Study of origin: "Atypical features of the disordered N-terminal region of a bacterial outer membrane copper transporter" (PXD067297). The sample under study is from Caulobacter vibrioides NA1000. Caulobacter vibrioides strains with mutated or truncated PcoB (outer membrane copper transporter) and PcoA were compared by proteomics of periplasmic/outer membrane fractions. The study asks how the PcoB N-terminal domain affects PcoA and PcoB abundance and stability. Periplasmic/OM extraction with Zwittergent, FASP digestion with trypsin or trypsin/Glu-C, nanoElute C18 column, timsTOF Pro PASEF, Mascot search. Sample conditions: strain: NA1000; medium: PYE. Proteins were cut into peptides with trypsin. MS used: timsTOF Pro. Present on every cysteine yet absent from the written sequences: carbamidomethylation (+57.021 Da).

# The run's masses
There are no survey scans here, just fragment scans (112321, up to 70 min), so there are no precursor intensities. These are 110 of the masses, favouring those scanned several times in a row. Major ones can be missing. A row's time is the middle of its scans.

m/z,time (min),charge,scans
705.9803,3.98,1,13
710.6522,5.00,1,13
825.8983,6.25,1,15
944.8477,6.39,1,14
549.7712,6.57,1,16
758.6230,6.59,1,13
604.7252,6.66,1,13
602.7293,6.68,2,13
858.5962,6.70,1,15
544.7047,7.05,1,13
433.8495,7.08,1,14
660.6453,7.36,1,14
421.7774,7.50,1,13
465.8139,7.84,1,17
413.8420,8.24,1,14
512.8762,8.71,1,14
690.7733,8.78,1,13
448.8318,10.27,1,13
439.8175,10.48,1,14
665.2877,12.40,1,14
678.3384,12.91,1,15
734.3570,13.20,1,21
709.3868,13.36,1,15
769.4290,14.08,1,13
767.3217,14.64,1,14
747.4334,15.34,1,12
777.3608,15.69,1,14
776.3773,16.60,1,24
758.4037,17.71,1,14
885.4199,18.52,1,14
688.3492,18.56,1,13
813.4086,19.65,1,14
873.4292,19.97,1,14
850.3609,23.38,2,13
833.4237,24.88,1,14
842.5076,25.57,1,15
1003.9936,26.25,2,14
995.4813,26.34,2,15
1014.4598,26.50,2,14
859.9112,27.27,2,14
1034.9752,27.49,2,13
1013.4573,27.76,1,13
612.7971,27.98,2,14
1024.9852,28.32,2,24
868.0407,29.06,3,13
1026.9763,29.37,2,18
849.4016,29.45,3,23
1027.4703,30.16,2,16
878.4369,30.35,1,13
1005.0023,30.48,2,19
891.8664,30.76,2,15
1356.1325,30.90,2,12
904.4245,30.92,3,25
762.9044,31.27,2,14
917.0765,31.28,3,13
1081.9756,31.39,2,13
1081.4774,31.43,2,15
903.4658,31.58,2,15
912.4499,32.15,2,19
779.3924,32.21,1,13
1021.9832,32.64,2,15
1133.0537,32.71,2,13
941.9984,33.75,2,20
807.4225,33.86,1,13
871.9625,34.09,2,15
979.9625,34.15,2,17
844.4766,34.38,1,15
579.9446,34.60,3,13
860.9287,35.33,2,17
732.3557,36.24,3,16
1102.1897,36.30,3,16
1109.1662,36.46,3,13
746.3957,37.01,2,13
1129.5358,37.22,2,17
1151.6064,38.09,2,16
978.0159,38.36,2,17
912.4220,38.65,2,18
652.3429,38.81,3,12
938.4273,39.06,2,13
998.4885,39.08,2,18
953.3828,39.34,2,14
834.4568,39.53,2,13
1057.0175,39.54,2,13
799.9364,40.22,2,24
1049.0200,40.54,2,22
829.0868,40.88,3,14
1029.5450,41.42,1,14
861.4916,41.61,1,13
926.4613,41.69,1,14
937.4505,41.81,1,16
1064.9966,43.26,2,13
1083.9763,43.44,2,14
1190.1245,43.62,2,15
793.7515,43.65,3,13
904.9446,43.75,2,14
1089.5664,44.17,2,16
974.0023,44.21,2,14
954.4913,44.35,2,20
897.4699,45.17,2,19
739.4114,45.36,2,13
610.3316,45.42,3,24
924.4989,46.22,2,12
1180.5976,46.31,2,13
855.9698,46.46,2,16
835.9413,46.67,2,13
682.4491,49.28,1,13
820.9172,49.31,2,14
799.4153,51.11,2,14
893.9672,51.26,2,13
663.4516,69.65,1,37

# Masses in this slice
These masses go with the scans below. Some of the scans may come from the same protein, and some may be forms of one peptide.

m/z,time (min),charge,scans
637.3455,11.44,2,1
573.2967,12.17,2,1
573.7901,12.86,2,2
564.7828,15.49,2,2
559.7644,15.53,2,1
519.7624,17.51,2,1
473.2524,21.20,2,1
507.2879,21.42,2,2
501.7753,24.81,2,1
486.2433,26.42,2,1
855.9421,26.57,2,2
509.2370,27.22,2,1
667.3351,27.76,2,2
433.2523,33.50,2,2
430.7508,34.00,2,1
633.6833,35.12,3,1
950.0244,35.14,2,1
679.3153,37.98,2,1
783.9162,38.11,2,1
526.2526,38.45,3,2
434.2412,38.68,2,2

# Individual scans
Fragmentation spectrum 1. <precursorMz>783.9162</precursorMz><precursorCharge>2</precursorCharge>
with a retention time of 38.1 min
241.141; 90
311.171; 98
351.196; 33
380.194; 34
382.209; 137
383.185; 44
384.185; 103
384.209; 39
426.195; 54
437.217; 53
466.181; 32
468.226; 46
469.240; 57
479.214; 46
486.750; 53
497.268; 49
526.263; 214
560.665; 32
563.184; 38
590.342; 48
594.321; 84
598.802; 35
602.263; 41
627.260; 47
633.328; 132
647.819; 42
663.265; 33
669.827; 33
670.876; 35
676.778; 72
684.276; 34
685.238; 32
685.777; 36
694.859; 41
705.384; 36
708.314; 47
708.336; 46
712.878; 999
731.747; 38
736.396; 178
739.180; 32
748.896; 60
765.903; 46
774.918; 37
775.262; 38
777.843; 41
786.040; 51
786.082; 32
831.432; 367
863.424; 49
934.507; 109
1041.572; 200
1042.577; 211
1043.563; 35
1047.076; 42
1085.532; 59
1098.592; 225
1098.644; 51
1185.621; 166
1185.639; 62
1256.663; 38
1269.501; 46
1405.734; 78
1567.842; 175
Peak labels:
712.878 → y14++
831.432 → y7
1098.592 → y10
526.263 → b7
1042.577 → y9 iso1
1041.572 → y9
736.396 → b9
1185.621 → y11
382.209 → b5
633.328 → y5
934.507 → b11
384.185 → internal PAASG
311.171 → b4
469.240 → b6
437.217 → y3
1256.663 → y12
774.918 → prec-H2O++
Matches: {"AAPAASGPLPTPVFDR": "confident"}

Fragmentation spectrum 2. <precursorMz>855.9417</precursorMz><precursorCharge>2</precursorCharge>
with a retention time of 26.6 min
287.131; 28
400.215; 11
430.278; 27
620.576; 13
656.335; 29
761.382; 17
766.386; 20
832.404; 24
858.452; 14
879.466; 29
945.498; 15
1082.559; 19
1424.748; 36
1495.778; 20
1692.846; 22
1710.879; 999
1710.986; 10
Peak labels:
1710.879 → prec
1424.748 → y13
656.335 → y12++
879.466 → b8
287.131 → b3
430.278 → y4
832.404 → y8
766.386 → b7
1495.778 → y14
1082.559 → y10
761.382 → y7
945.498 → y9
400.215 → b4
Matches: {"SQAITQHLADTDALAR": "confident"}

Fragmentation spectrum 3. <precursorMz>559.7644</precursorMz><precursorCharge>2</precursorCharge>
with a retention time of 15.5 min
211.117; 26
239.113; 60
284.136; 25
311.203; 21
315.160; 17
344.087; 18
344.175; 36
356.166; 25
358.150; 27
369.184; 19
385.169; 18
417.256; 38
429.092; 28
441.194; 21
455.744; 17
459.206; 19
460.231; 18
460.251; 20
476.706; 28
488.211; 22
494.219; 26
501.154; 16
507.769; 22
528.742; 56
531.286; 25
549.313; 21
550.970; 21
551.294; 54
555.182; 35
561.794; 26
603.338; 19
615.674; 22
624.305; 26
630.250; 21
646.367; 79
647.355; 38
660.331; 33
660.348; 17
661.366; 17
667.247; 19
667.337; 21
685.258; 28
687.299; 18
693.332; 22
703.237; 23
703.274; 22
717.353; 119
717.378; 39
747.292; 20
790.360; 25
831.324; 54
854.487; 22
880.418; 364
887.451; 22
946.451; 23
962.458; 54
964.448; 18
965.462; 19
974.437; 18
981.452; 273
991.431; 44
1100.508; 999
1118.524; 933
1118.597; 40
Peak labels:
1118.524 → prec
880.418 → y7
981.452 → y8
717.353 → y6
239.113 → b2
831.324 → b7
660.331 → y5
685.258 → b6-H2O
211.117 → a2
531.286 → y4
703.274 → b6
441.194 → b4-H2O
459.206 → b4
964.448 → y8-NH3
Matches: {"HTYGEDQIR": "confident"}

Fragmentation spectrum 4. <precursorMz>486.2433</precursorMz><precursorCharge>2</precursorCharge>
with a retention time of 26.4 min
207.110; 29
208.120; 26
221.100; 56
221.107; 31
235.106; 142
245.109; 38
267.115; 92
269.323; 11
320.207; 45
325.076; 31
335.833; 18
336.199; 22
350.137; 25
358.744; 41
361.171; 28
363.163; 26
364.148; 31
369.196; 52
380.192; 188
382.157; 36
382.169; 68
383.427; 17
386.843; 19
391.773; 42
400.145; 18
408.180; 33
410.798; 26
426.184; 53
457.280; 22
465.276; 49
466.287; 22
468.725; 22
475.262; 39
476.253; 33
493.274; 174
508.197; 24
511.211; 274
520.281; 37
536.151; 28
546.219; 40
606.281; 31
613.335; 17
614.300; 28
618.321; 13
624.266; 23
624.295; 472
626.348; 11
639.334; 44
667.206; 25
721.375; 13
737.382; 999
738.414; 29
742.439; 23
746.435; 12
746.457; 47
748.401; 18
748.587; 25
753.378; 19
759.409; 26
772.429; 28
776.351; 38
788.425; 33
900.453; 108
Peak labels:
737.382 → y6
624.295 → y5
511.211 → y4
380.192 → internal LEH
493.274 → internal LLEH
235.106 → b2
900.453 → y7
382.169 → y3
369.196 → y6++
245.109 → y2
606.281 → y5-H2O
207.110 → a2
Matches: {"AYLLEHPE": "confident"}

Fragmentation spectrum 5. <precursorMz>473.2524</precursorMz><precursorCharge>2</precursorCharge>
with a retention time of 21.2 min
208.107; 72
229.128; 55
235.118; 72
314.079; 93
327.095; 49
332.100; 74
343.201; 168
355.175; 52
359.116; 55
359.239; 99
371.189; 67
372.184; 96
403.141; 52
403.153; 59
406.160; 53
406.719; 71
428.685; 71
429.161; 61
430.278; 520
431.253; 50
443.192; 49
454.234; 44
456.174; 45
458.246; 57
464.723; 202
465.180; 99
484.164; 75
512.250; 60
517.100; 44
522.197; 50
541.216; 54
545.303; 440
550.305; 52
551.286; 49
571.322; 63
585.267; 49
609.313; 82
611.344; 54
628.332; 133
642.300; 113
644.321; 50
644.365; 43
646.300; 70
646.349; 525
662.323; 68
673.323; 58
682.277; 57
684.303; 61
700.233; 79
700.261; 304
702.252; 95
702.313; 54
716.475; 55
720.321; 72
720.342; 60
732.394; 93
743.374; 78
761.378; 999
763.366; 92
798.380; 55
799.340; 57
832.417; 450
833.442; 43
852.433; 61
Relative to scan 2, the neutral mass is about 765.38 Da lighter. The peaks in common include scan 2's y4, y7 and y8.
Peak labels:
761.378 → y7
646.349 → y6
430.278 → y4
832.417 → y8
545.303 → y5
628.332 → y6-H2O
359.239 → y3
372.184 → y7-H2O++
743.374 → y7-H2O
371.189 → internal DALA
229.128 → y2-NH3
Matches: {"LADTDALAR": "confident"}

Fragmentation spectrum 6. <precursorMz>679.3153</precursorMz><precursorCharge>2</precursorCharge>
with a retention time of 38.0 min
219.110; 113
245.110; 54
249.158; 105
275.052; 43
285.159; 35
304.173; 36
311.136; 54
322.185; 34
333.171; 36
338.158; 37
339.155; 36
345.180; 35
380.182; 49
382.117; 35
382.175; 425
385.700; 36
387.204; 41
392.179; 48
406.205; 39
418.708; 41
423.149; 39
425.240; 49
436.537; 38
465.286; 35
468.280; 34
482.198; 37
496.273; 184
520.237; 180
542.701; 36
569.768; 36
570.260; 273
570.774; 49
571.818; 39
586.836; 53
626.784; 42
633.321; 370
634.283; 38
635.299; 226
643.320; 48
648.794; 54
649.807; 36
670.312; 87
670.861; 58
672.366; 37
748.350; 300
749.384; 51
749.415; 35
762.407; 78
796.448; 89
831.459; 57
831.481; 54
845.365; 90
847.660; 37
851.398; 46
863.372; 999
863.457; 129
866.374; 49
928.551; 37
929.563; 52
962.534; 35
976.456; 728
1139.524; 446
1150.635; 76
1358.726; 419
Peak labels:
863.372 → y7
976.456 → y8
1139.524 → y9
382.175 → b3
633.321 → y5
748.350 → y6
570.260 → y9++
520.237 → y4
219.110 → b2
845.365 → y7-H2O
670.312 → prec-H2O++
311.136 → internal FY
392.179 → internal YLD
387.204 → y3-H2O
Matches: {"AFYLDDLDTER": "confident"}

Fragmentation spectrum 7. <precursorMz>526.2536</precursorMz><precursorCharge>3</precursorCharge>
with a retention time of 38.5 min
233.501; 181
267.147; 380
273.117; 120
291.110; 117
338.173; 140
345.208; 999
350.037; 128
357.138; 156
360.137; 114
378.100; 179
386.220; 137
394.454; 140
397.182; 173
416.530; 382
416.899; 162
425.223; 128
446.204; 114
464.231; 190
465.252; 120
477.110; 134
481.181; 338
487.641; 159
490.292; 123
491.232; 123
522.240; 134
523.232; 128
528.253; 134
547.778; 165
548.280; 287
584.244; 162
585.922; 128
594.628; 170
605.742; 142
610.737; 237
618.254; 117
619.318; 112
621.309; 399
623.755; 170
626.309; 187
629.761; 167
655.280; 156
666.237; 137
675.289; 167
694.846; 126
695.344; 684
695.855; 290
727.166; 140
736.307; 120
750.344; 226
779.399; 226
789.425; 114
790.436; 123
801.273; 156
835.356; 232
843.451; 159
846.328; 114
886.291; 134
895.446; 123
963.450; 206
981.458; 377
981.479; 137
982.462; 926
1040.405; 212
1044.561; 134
Peak labels:
345.208 → y3
621.309 → y10++
981.458 → y8
779.399 → y6
963.450 → y8-H2O
547.778 → y9++
694.846 → y11++
491.232 → y8++
Matches: {"GMFFISDYRDPTK": "confident"}

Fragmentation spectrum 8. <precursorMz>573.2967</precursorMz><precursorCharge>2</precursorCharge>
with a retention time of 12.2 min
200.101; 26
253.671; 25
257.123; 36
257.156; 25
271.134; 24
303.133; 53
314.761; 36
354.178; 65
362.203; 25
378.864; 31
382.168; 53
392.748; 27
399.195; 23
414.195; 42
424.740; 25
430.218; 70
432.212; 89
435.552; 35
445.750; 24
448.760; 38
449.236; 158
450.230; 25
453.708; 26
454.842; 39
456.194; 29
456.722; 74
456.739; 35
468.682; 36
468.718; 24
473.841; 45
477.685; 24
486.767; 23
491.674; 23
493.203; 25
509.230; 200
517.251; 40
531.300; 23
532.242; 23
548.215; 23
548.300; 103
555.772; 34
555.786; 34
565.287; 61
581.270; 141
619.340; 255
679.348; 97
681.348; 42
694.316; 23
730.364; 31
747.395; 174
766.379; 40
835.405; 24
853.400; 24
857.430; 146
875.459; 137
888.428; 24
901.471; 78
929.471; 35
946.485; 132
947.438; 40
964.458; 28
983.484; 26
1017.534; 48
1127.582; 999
Peak labels:
619.340 → y6
747.395 → y7
449.236 → y4
581.270 → b6-NH3
875.459 → y8
946.485 → y9
548.300 → y5
679.348 → b7-H2O
432.212 → y4-NH3
382.168 → b4-NH3
1017.534 → y10
766.379 → b8-H2O
929.471 → y9-NH3
730.364 → y7-NH3
200.101 → b2
362.203 → y3
853.400 → b9-H2O
399.195 → b4
Matches: {"QAAQQAVSSQK": "confident"}

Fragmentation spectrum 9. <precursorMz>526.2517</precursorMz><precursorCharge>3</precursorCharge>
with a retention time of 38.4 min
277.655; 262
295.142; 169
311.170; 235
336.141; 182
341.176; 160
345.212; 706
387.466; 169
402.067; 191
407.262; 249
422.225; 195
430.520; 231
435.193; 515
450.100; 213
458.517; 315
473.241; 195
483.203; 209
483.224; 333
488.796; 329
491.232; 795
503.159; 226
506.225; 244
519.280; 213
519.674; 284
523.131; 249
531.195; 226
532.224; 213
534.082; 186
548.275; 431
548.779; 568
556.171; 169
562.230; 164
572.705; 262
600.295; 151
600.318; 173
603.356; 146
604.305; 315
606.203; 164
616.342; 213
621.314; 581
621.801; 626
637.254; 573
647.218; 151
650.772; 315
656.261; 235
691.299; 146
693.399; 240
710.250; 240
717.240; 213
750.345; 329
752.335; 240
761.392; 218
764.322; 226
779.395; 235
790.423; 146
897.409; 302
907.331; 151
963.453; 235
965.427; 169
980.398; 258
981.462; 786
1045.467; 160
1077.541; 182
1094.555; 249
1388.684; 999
Same precursor as scan 7 and at about the same time. The peaks in common include that scan's y3, y6, y8, y8++ and y10++.
Peak labels:
1388.684 → y11
491.232 → y8++
981.462 → y8
345.212 → y3
621.314 → y10++
1094.555 → y9
779.395 → y6
963.453 → y8-H2O
761.392 → y6-H2O
616.342 → y5
483.203 → b4
336.141 → b3
1077.541 → y9-NH3
Matches: {"GMFFISDYRDPTK": "confident"}

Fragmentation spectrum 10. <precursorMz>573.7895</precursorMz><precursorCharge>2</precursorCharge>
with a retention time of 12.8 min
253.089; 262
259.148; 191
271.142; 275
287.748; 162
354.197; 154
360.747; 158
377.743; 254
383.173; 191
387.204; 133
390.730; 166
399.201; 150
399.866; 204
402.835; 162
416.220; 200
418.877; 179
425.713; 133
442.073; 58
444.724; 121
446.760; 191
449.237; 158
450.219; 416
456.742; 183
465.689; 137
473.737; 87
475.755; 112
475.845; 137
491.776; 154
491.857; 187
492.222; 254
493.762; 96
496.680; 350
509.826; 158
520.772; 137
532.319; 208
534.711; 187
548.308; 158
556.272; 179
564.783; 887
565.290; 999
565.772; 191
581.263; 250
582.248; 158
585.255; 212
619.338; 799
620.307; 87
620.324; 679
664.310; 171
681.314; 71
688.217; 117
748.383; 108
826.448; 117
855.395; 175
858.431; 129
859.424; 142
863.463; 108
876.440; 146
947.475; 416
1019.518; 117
Relative to scan 8, the neutral mass is about 0.99 Da heavier. The peaks in common include scan 8's b4, y4, y5 and y6. Moved by the same mass: scan 8's y7 to 748.383, y8 to 876.440, y9 to 947.475.
Peak labels:
565.290 → prec-H2O++ iso1
564.783 → prec-H2O++
619.338 → y6
947.475 → y9
271.142 → b3
581.263 → b6-H2O
855.395 → b9-NH3
449.237 → y4
548.308 → y5
582.248 → b6-NH3
399.201 → b4
876.440 → y8
859.424 → y8-NH3
858.431 → y8-H2O
748.383 → y7
681.314 → b7-NH3
Matches: {"QAAQQ[+0.9840]AVSSQK": "fairly confident"}

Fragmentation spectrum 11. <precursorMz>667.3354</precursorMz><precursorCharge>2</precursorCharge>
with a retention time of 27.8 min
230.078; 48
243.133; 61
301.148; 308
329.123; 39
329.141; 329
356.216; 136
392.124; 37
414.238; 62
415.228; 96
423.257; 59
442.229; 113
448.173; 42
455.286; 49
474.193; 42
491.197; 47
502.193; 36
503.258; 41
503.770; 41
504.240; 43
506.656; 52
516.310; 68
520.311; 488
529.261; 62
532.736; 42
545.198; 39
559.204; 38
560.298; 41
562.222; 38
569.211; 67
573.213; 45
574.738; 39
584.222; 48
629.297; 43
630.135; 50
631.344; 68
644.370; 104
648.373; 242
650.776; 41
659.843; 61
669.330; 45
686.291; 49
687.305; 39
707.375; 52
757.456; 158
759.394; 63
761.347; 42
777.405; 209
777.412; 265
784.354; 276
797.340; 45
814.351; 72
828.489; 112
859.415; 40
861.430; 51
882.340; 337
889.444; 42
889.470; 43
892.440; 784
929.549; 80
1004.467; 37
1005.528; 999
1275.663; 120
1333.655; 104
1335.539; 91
Peak labels:
1005.528 → y8
892.440 → y7
520.311 → y4
329.141 → b4
301.148 → a4
777.412 → y6
648.373 → y5
442.229 → b5
1333.655 → prec
814.351 → b8
631.344 → y5-NH3
759.394 → y6-H2O
423.257 → y3
686.291 → b7
230.078 → b3
797.340 → b8-NH3
503.258 → y8++
Matches: {"GGDVIDEQPLYK": "confident"}

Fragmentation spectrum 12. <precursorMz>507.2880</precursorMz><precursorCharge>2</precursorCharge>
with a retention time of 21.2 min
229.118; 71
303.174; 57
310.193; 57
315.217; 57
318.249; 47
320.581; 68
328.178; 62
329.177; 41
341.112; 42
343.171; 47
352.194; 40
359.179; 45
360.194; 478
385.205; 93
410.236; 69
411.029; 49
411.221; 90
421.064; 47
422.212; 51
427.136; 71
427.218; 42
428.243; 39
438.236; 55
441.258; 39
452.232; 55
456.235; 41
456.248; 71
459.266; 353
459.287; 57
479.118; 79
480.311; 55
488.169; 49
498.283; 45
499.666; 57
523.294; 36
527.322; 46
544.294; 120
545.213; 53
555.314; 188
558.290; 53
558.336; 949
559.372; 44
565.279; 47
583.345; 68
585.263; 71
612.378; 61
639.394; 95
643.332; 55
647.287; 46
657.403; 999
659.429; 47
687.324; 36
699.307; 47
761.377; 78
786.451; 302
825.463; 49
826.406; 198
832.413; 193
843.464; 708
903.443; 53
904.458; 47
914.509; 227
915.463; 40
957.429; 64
Peak labels:
657.403 → y7
558.336 → y6
843.464 → y9
360.194 → y4
459.266 → y5
786.451 → y8
914.509 → y10
555.314 → b6
385.205 → internal GEVV
229.118 → internal EV
456.248 → b5
303.174 → y3
438.236 → b5-H2O
825.463 → y9-H2O
343.171 → y4-NH3
527.322 → a6
498.283 → prec-H2O++
Matches: {"VAGEVVVGAGR": "confident"}

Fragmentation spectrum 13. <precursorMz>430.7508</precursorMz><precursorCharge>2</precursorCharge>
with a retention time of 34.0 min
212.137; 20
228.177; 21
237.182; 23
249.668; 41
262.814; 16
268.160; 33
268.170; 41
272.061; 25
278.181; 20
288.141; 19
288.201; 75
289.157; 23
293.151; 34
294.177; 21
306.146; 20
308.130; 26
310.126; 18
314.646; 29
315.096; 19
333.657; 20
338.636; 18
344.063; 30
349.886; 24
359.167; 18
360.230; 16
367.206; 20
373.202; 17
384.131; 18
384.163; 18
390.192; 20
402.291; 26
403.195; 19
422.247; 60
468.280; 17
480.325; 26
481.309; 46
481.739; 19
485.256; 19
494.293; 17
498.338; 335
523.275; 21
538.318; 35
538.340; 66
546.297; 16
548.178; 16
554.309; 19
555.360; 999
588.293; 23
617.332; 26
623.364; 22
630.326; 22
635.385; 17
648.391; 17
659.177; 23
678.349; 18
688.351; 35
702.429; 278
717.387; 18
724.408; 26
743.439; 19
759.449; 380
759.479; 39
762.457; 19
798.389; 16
Peak labels:
555.360 → y5
759.449 → y7
498.338 → y4
702.429 → y6
288.201 → y2
538.340 → y5-NH3
481.309 → y4-NH3
480.325 → y4-H2O
306.146 → b3
278.181 → y5++
Matches: {"TGFGPILR": "confident"}

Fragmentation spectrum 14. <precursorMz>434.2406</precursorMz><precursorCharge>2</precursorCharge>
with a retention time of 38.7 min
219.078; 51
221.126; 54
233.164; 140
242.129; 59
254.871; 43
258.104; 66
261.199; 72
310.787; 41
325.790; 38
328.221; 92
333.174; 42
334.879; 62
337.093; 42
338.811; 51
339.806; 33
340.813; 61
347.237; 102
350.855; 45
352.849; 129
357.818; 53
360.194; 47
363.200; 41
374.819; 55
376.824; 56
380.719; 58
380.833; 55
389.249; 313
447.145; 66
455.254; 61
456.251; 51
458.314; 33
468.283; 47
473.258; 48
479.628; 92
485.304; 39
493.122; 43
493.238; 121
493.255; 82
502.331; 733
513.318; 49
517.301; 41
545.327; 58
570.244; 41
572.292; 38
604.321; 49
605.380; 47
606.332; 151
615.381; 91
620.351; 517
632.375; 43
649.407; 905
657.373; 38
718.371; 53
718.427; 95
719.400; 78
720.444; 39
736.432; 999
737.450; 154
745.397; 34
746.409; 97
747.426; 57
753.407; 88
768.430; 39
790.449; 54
Peak labels:
736.432 → y6
649.407 → y5
502.331 → y4
389.249 → y3
718.427 → y6-H2O
328.221 → internal ITL
719.400 → y6-NH3
219.078 → b2
632.375 → y5-NH3
485.304 → y4-NH3
Matches: {"MSFITLR": "confident"}

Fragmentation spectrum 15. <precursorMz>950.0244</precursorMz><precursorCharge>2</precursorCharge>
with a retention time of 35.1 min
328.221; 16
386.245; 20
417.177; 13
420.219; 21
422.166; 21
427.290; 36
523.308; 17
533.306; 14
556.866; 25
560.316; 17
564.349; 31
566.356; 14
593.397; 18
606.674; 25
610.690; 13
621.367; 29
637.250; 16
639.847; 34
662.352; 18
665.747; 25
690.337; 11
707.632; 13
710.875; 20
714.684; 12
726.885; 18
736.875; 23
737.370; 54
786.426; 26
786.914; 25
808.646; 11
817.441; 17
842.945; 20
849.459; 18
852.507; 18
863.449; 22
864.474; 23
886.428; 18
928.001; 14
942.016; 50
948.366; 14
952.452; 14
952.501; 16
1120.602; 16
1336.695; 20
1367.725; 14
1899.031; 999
Peak labels:
1899.031 → prec
427.290 → b4
639.847 → y14++
564.349 → b5
621.367 → b6
786.426 → y17++
736.875 → y16++
863.449 → y9
420.219 → y4
842.945 → y18++
328.221 → b3
1120.602 → y12
533.306 → y5
Matches: {"TLLVHGGTSGIGTTAIAMAK": "fairly confident"}

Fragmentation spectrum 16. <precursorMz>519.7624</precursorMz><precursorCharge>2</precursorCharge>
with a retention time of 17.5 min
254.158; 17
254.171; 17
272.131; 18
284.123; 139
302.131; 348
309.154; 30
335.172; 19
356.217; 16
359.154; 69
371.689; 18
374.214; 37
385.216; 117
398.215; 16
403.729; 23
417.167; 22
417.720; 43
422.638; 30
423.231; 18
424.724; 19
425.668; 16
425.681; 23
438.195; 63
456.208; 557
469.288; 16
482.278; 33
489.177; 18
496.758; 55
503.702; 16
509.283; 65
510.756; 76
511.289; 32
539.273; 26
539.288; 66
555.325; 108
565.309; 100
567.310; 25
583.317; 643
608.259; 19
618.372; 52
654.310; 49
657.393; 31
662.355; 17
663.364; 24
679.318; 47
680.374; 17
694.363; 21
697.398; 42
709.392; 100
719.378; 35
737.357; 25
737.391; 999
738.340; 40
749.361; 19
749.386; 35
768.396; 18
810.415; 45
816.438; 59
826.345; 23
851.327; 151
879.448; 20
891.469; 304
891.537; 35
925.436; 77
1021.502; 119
Peak labels:
737.391 → b7
583.317 → b5
456.208 → y5
302.131 → y3
891.469 → b9
284.123 → y3-H2O
385.216 → b3
555.325 → a5
565.309 → b5-H2O
925.436 → y9
510.756 → prec-H2O++
359.154 → y4
438.195 → y5-H2O
816.438 → b8-H2O
654.310 → y7
810.415 → y8
417.720 → b8++
719.378 → b7-H2O
482.278 → b4
309.154 → internal PGPG
254.158 → internal RP
680.374 → b6
662.355 → b6-H2O
Matches: {"LDRPTPGPGE": "confident"}

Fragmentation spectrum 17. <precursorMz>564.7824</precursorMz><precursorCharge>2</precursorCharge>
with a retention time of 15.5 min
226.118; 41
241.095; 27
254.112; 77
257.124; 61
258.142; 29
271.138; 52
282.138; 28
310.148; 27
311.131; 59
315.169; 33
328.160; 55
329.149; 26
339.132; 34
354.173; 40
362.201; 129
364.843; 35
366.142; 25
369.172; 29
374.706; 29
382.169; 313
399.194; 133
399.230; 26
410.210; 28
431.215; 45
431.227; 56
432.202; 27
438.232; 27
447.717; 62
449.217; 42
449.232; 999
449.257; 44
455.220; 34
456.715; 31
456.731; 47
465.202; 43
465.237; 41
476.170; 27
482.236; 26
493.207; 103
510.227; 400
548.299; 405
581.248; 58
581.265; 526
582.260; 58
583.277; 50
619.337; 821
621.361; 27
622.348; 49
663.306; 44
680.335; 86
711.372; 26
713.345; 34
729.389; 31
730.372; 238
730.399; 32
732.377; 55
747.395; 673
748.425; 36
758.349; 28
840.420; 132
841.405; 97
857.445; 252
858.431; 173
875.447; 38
Compared with scan 8, the neutral mass is about 17.03 Da lighter. Shared peaks include that scan's y3, y4, y5, y6, y7 and y8. Moved by the same mass: scan 8's b4 to 382.169.
Peak labels:
449.232 → y4
619.337 → y6
747.395 → y7
581.265 → b6
548.299 → y5
510.227 → b5
382.169 → b4
857.445 → y8-H2O
730.372 → y7-NH3
858.431 → y8-NH3
399.194 → internal AAQQ
362.201 → y3
680.335 → b7
254.112 → b3
257.124 → internal QQ
431.227 → y4-H2O
328.160 → internal AQQ
271.138 → internal AAQ
663.306 → b7-NH3
226.118 → a3
465.237 → y9-NH3++
354.173 → a4
875.447 → y8
729.389 → y7-H2O
258.142 → y2-NH3
432.202 → y4-NH3
438.232 → y8++
482.236 → a5
Matches: {"[-17.0265]-QAAQQAVSSQK": "confident"}

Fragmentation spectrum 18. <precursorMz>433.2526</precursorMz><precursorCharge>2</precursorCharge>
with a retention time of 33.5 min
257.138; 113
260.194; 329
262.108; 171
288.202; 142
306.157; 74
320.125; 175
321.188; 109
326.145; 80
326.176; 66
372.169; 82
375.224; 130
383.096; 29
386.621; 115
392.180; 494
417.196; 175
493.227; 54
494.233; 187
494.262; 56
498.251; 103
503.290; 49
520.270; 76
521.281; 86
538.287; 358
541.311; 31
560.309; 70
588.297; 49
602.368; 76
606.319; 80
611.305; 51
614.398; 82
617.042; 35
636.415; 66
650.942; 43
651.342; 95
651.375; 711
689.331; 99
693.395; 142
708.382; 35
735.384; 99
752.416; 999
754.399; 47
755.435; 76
Peak labels:
752.416 → y6
651.375 → y5
392.180 → internal LYD
538.287 → y4
260.194 → y2
375.224 → y3
735.384 → y6-NH3
606.319 → b5
520.270 → y4-H2O
493.227 → internal TLYD
588.297 → b5-H2O
Matches: {"ITLYDLK": "fairly confident"}

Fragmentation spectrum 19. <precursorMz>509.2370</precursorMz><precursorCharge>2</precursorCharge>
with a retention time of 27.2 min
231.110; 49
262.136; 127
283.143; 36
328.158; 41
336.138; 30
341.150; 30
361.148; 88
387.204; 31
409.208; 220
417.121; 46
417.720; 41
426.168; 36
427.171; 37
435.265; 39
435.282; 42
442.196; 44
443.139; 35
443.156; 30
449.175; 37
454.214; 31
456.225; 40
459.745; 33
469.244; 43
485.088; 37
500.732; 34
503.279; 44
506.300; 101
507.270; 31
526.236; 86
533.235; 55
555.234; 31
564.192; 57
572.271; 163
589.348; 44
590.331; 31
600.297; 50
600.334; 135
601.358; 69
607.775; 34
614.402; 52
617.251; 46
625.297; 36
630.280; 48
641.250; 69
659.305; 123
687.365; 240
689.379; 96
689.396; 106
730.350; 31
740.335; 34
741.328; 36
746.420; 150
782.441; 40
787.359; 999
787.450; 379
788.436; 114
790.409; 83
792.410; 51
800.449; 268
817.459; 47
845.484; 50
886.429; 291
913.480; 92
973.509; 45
Peak labels:
787.359 → y7
886.429 → y8
409.208 → y3
572.271 → y4
262.136 → y2
659.305 → y5
426.168 → internal YFD
500.732 → prec-NH3++
730.350 → y6
Matches: {"MVGASYFDK": "confident"}

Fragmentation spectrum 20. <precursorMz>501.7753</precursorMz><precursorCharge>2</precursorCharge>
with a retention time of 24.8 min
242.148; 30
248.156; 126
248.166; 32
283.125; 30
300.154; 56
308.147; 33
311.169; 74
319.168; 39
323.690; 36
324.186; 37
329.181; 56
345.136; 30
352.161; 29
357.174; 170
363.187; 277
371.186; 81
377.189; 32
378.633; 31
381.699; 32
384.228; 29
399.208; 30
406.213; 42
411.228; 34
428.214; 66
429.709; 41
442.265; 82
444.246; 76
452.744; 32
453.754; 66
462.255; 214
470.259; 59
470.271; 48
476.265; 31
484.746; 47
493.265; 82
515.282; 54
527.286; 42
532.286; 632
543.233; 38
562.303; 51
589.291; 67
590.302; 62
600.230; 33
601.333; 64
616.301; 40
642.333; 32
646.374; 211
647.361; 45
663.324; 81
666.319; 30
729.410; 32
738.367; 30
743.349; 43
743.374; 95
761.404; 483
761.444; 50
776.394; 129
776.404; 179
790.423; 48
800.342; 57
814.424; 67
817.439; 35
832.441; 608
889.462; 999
Peak labels:
889.462 → y9
832.441 → y8
761.404 → y7
363.187 → y3
462.255 → y4
646.374 → y6
357.174 → b4
248.156 → y2
442.265 → a5
493.265 → prec-NH3++
444.246 → y4-H2O
814.424 → y8-H2O
470.259 → b5
329.181 → a4
300.154 → internal ADI
515.282 → y5-H2O
323.690 → y6++
242.148 → b3
Matches: {"LGADIAVDTK": "confident"}

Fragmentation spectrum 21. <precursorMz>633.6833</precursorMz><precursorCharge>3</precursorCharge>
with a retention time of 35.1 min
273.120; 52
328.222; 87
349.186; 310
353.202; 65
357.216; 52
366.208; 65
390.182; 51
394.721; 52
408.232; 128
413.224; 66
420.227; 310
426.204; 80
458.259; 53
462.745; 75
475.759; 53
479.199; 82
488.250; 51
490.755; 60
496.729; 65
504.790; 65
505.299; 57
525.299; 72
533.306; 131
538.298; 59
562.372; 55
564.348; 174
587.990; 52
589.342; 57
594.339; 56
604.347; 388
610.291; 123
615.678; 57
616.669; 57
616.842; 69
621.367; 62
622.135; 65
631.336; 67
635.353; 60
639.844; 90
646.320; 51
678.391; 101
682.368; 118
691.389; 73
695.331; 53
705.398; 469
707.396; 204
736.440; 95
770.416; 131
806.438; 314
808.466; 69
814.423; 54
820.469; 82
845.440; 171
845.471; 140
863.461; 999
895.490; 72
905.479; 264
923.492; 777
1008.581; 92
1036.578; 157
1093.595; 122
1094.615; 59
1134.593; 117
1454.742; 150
Same neutral mass as scan 15, at another charge and at about the same time. Recurring here: that scan's b3, b5, b6, y4, y5, y9 and y14++.
Peak labels:
863.461 → y9
923.492 → b10
705.398 → y7
604.347 → y6
806.438 → y8
349.186 → y3
420.227 → y4
905.479 → b10-H2O
564.348 → b5
845.440 → y9-H2O
1036.578 → b11
1454.742 → y16-H2O
533.306 → y5
1093.595 → b12
678.391 → b7
1008.581 → a11
639.844 → y14++
328.222 → b3
895.490 → a10
353.202 → y7++
621.367 → b6
538.298 → b12-H2O++
394.721 → y8-H2O++
Matches: {"TLLVHGGTSGIGTTAIAMAK": "confident"}

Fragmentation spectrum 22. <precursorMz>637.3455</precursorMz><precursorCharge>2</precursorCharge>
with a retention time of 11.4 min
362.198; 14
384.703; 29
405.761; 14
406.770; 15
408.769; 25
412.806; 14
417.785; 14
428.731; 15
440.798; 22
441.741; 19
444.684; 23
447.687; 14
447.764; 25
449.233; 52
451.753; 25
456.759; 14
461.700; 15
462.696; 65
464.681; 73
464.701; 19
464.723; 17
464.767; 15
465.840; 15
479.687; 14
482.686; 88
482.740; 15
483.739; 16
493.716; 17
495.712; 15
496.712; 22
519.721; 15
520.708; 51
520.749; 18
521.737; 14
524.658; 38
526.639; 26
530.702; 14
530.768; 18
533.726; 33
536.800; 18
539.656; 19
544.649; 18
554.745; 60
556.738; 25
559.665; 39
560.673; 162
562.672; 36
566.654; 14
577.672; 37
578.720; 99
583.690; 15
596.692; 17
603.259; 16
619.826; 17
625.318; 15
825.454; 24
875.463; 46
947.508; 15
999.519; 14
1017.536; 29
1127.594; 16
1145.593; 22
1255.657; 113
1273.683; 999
Relative to scan 8, this peptide measures about 128.10 Da heavier. The peaks in common include that scan's y3, y4, y8 and y10.
Peak labels:
1273.683 → prec
449.233 → y4
875.463 → y8
1017.536 → y10
825.454 → b8
1145.593 → y11
1127.594 → b11
362.198 → y3
999.519 → b10
Matches: {"KQAAQQAVSSQK": "leaning"}

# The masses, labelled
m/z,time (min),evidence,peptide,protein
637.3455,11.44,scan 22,KQAAQQAVSSQK (uncertain),"Outer membrane protein (A0A0H3C8M2), if the peptide is right"
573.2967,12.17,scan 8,QAAQQAVSSQK,Outer membrane protein (A0A0H3C8M2)
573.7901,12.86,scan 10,QAAQQ[+0.9840]AVSSQK,Outer membrane protein (A0A0H3C8M2)
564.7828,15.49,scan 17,[-17.0265]-QAAQQAVSSQK,Outer membrane protein (A0A0H3C8M2)
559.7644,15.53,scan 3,HTYGEDQIR,Aminopeptidase N (A0A0H3CCT8)
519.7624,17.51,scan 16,LDRPTPGPGE,"NAD(P)H quinone oxidoreductase, PIG3 family (A0A0H3CBI0)"
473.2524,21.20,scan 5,LADTDALAR,Outer membrane protein (A0A0H3C8M2)
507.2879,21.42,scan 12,VAGEVVVGAGR,"NAD(P)H quinone oxidoreductase, PIG3 family (A0A0H3CBI0)"
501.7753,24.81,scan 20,LGADIAVDTK,"NAD(P)H quinone oxidoreductase, PIG3 family (A0A0H3CBI0)"
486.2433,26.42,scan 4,AYLLEHPE,Outer membrane protein (A0A0H3C8M2)
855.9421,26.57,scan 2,SQAITQHLADTDALAR,Outer membrane protein (A0A0H3C8M2)
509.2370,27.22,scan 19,MVGASYFDK,"NAD(P)H quinone oxidoreductase, PIG3 family (A0A0H3CBI0)"
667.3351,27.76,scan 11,GGDVIDEQPLYK,Aminopeptidase N (A0A0H3CCT8)
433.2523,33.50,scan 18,ITLYDLK,Aminopeptidase N (A0A0H3CCT8)
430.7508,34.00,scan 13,TGFGPILR,Aminopeptidase N (A0A0H3CCT8)
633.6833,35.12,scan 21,TLLVHGGTSGIGTTAIAMAK,"NAD(P)H quinone oxidoreductase, PIG3 family (A0A0H3CBI0)"
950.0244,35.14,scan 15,TLLVHGGTSGIGTTAIAMAK,"NAD(P)H quinone oxidoreductase, PIG3 family (A0A0H3CBI0)"
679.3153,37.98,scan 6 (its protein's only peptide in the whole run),AFYLDDLDTER,cleE (rests on one peptide)
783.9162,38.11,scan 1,AAPAASGPLPTPVFDR,Aminopeptidase N (A0A0H3CCT8)
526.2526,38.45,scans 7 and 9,GMFFISDYRDPTK,Aminopeptidase N (A0A0H3CCT8)
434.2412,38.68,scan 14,MSFITLR,Aminopeptidase N (A0A0H3CCT8)

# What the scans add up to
- Scans 1, 3, 7, 9, 11, 13, 14 and 18: 7 peptides of Aminopeptidase N (CCNA_03680, A0A0H3CCT8). These scans cover residues 84-91, 284-299, 705-711, 912-924, 971-979, 994-1005 and 1080-1086 of its 1195 residues.
- Scans 2, 4, 5, 8, 10 and 17: 4 peptides of Outer membrane protein (CCNA_01956, A0A0H3C8M2). These scans cover residues 39-46, 59-69 and 191-206 of its 246 residues. Scan 22 may belong here too.
- Scans 12, 15, 16, 19, 20 and 21: 5 peptides of NAD(P)H quinone oxidoreductase, PIG3 family (CCNA_03402, A0A0H3CBI0). These scans cover residues 25-34, 70-80, 144-163, 185-194 and 214-222 of its 324 residues.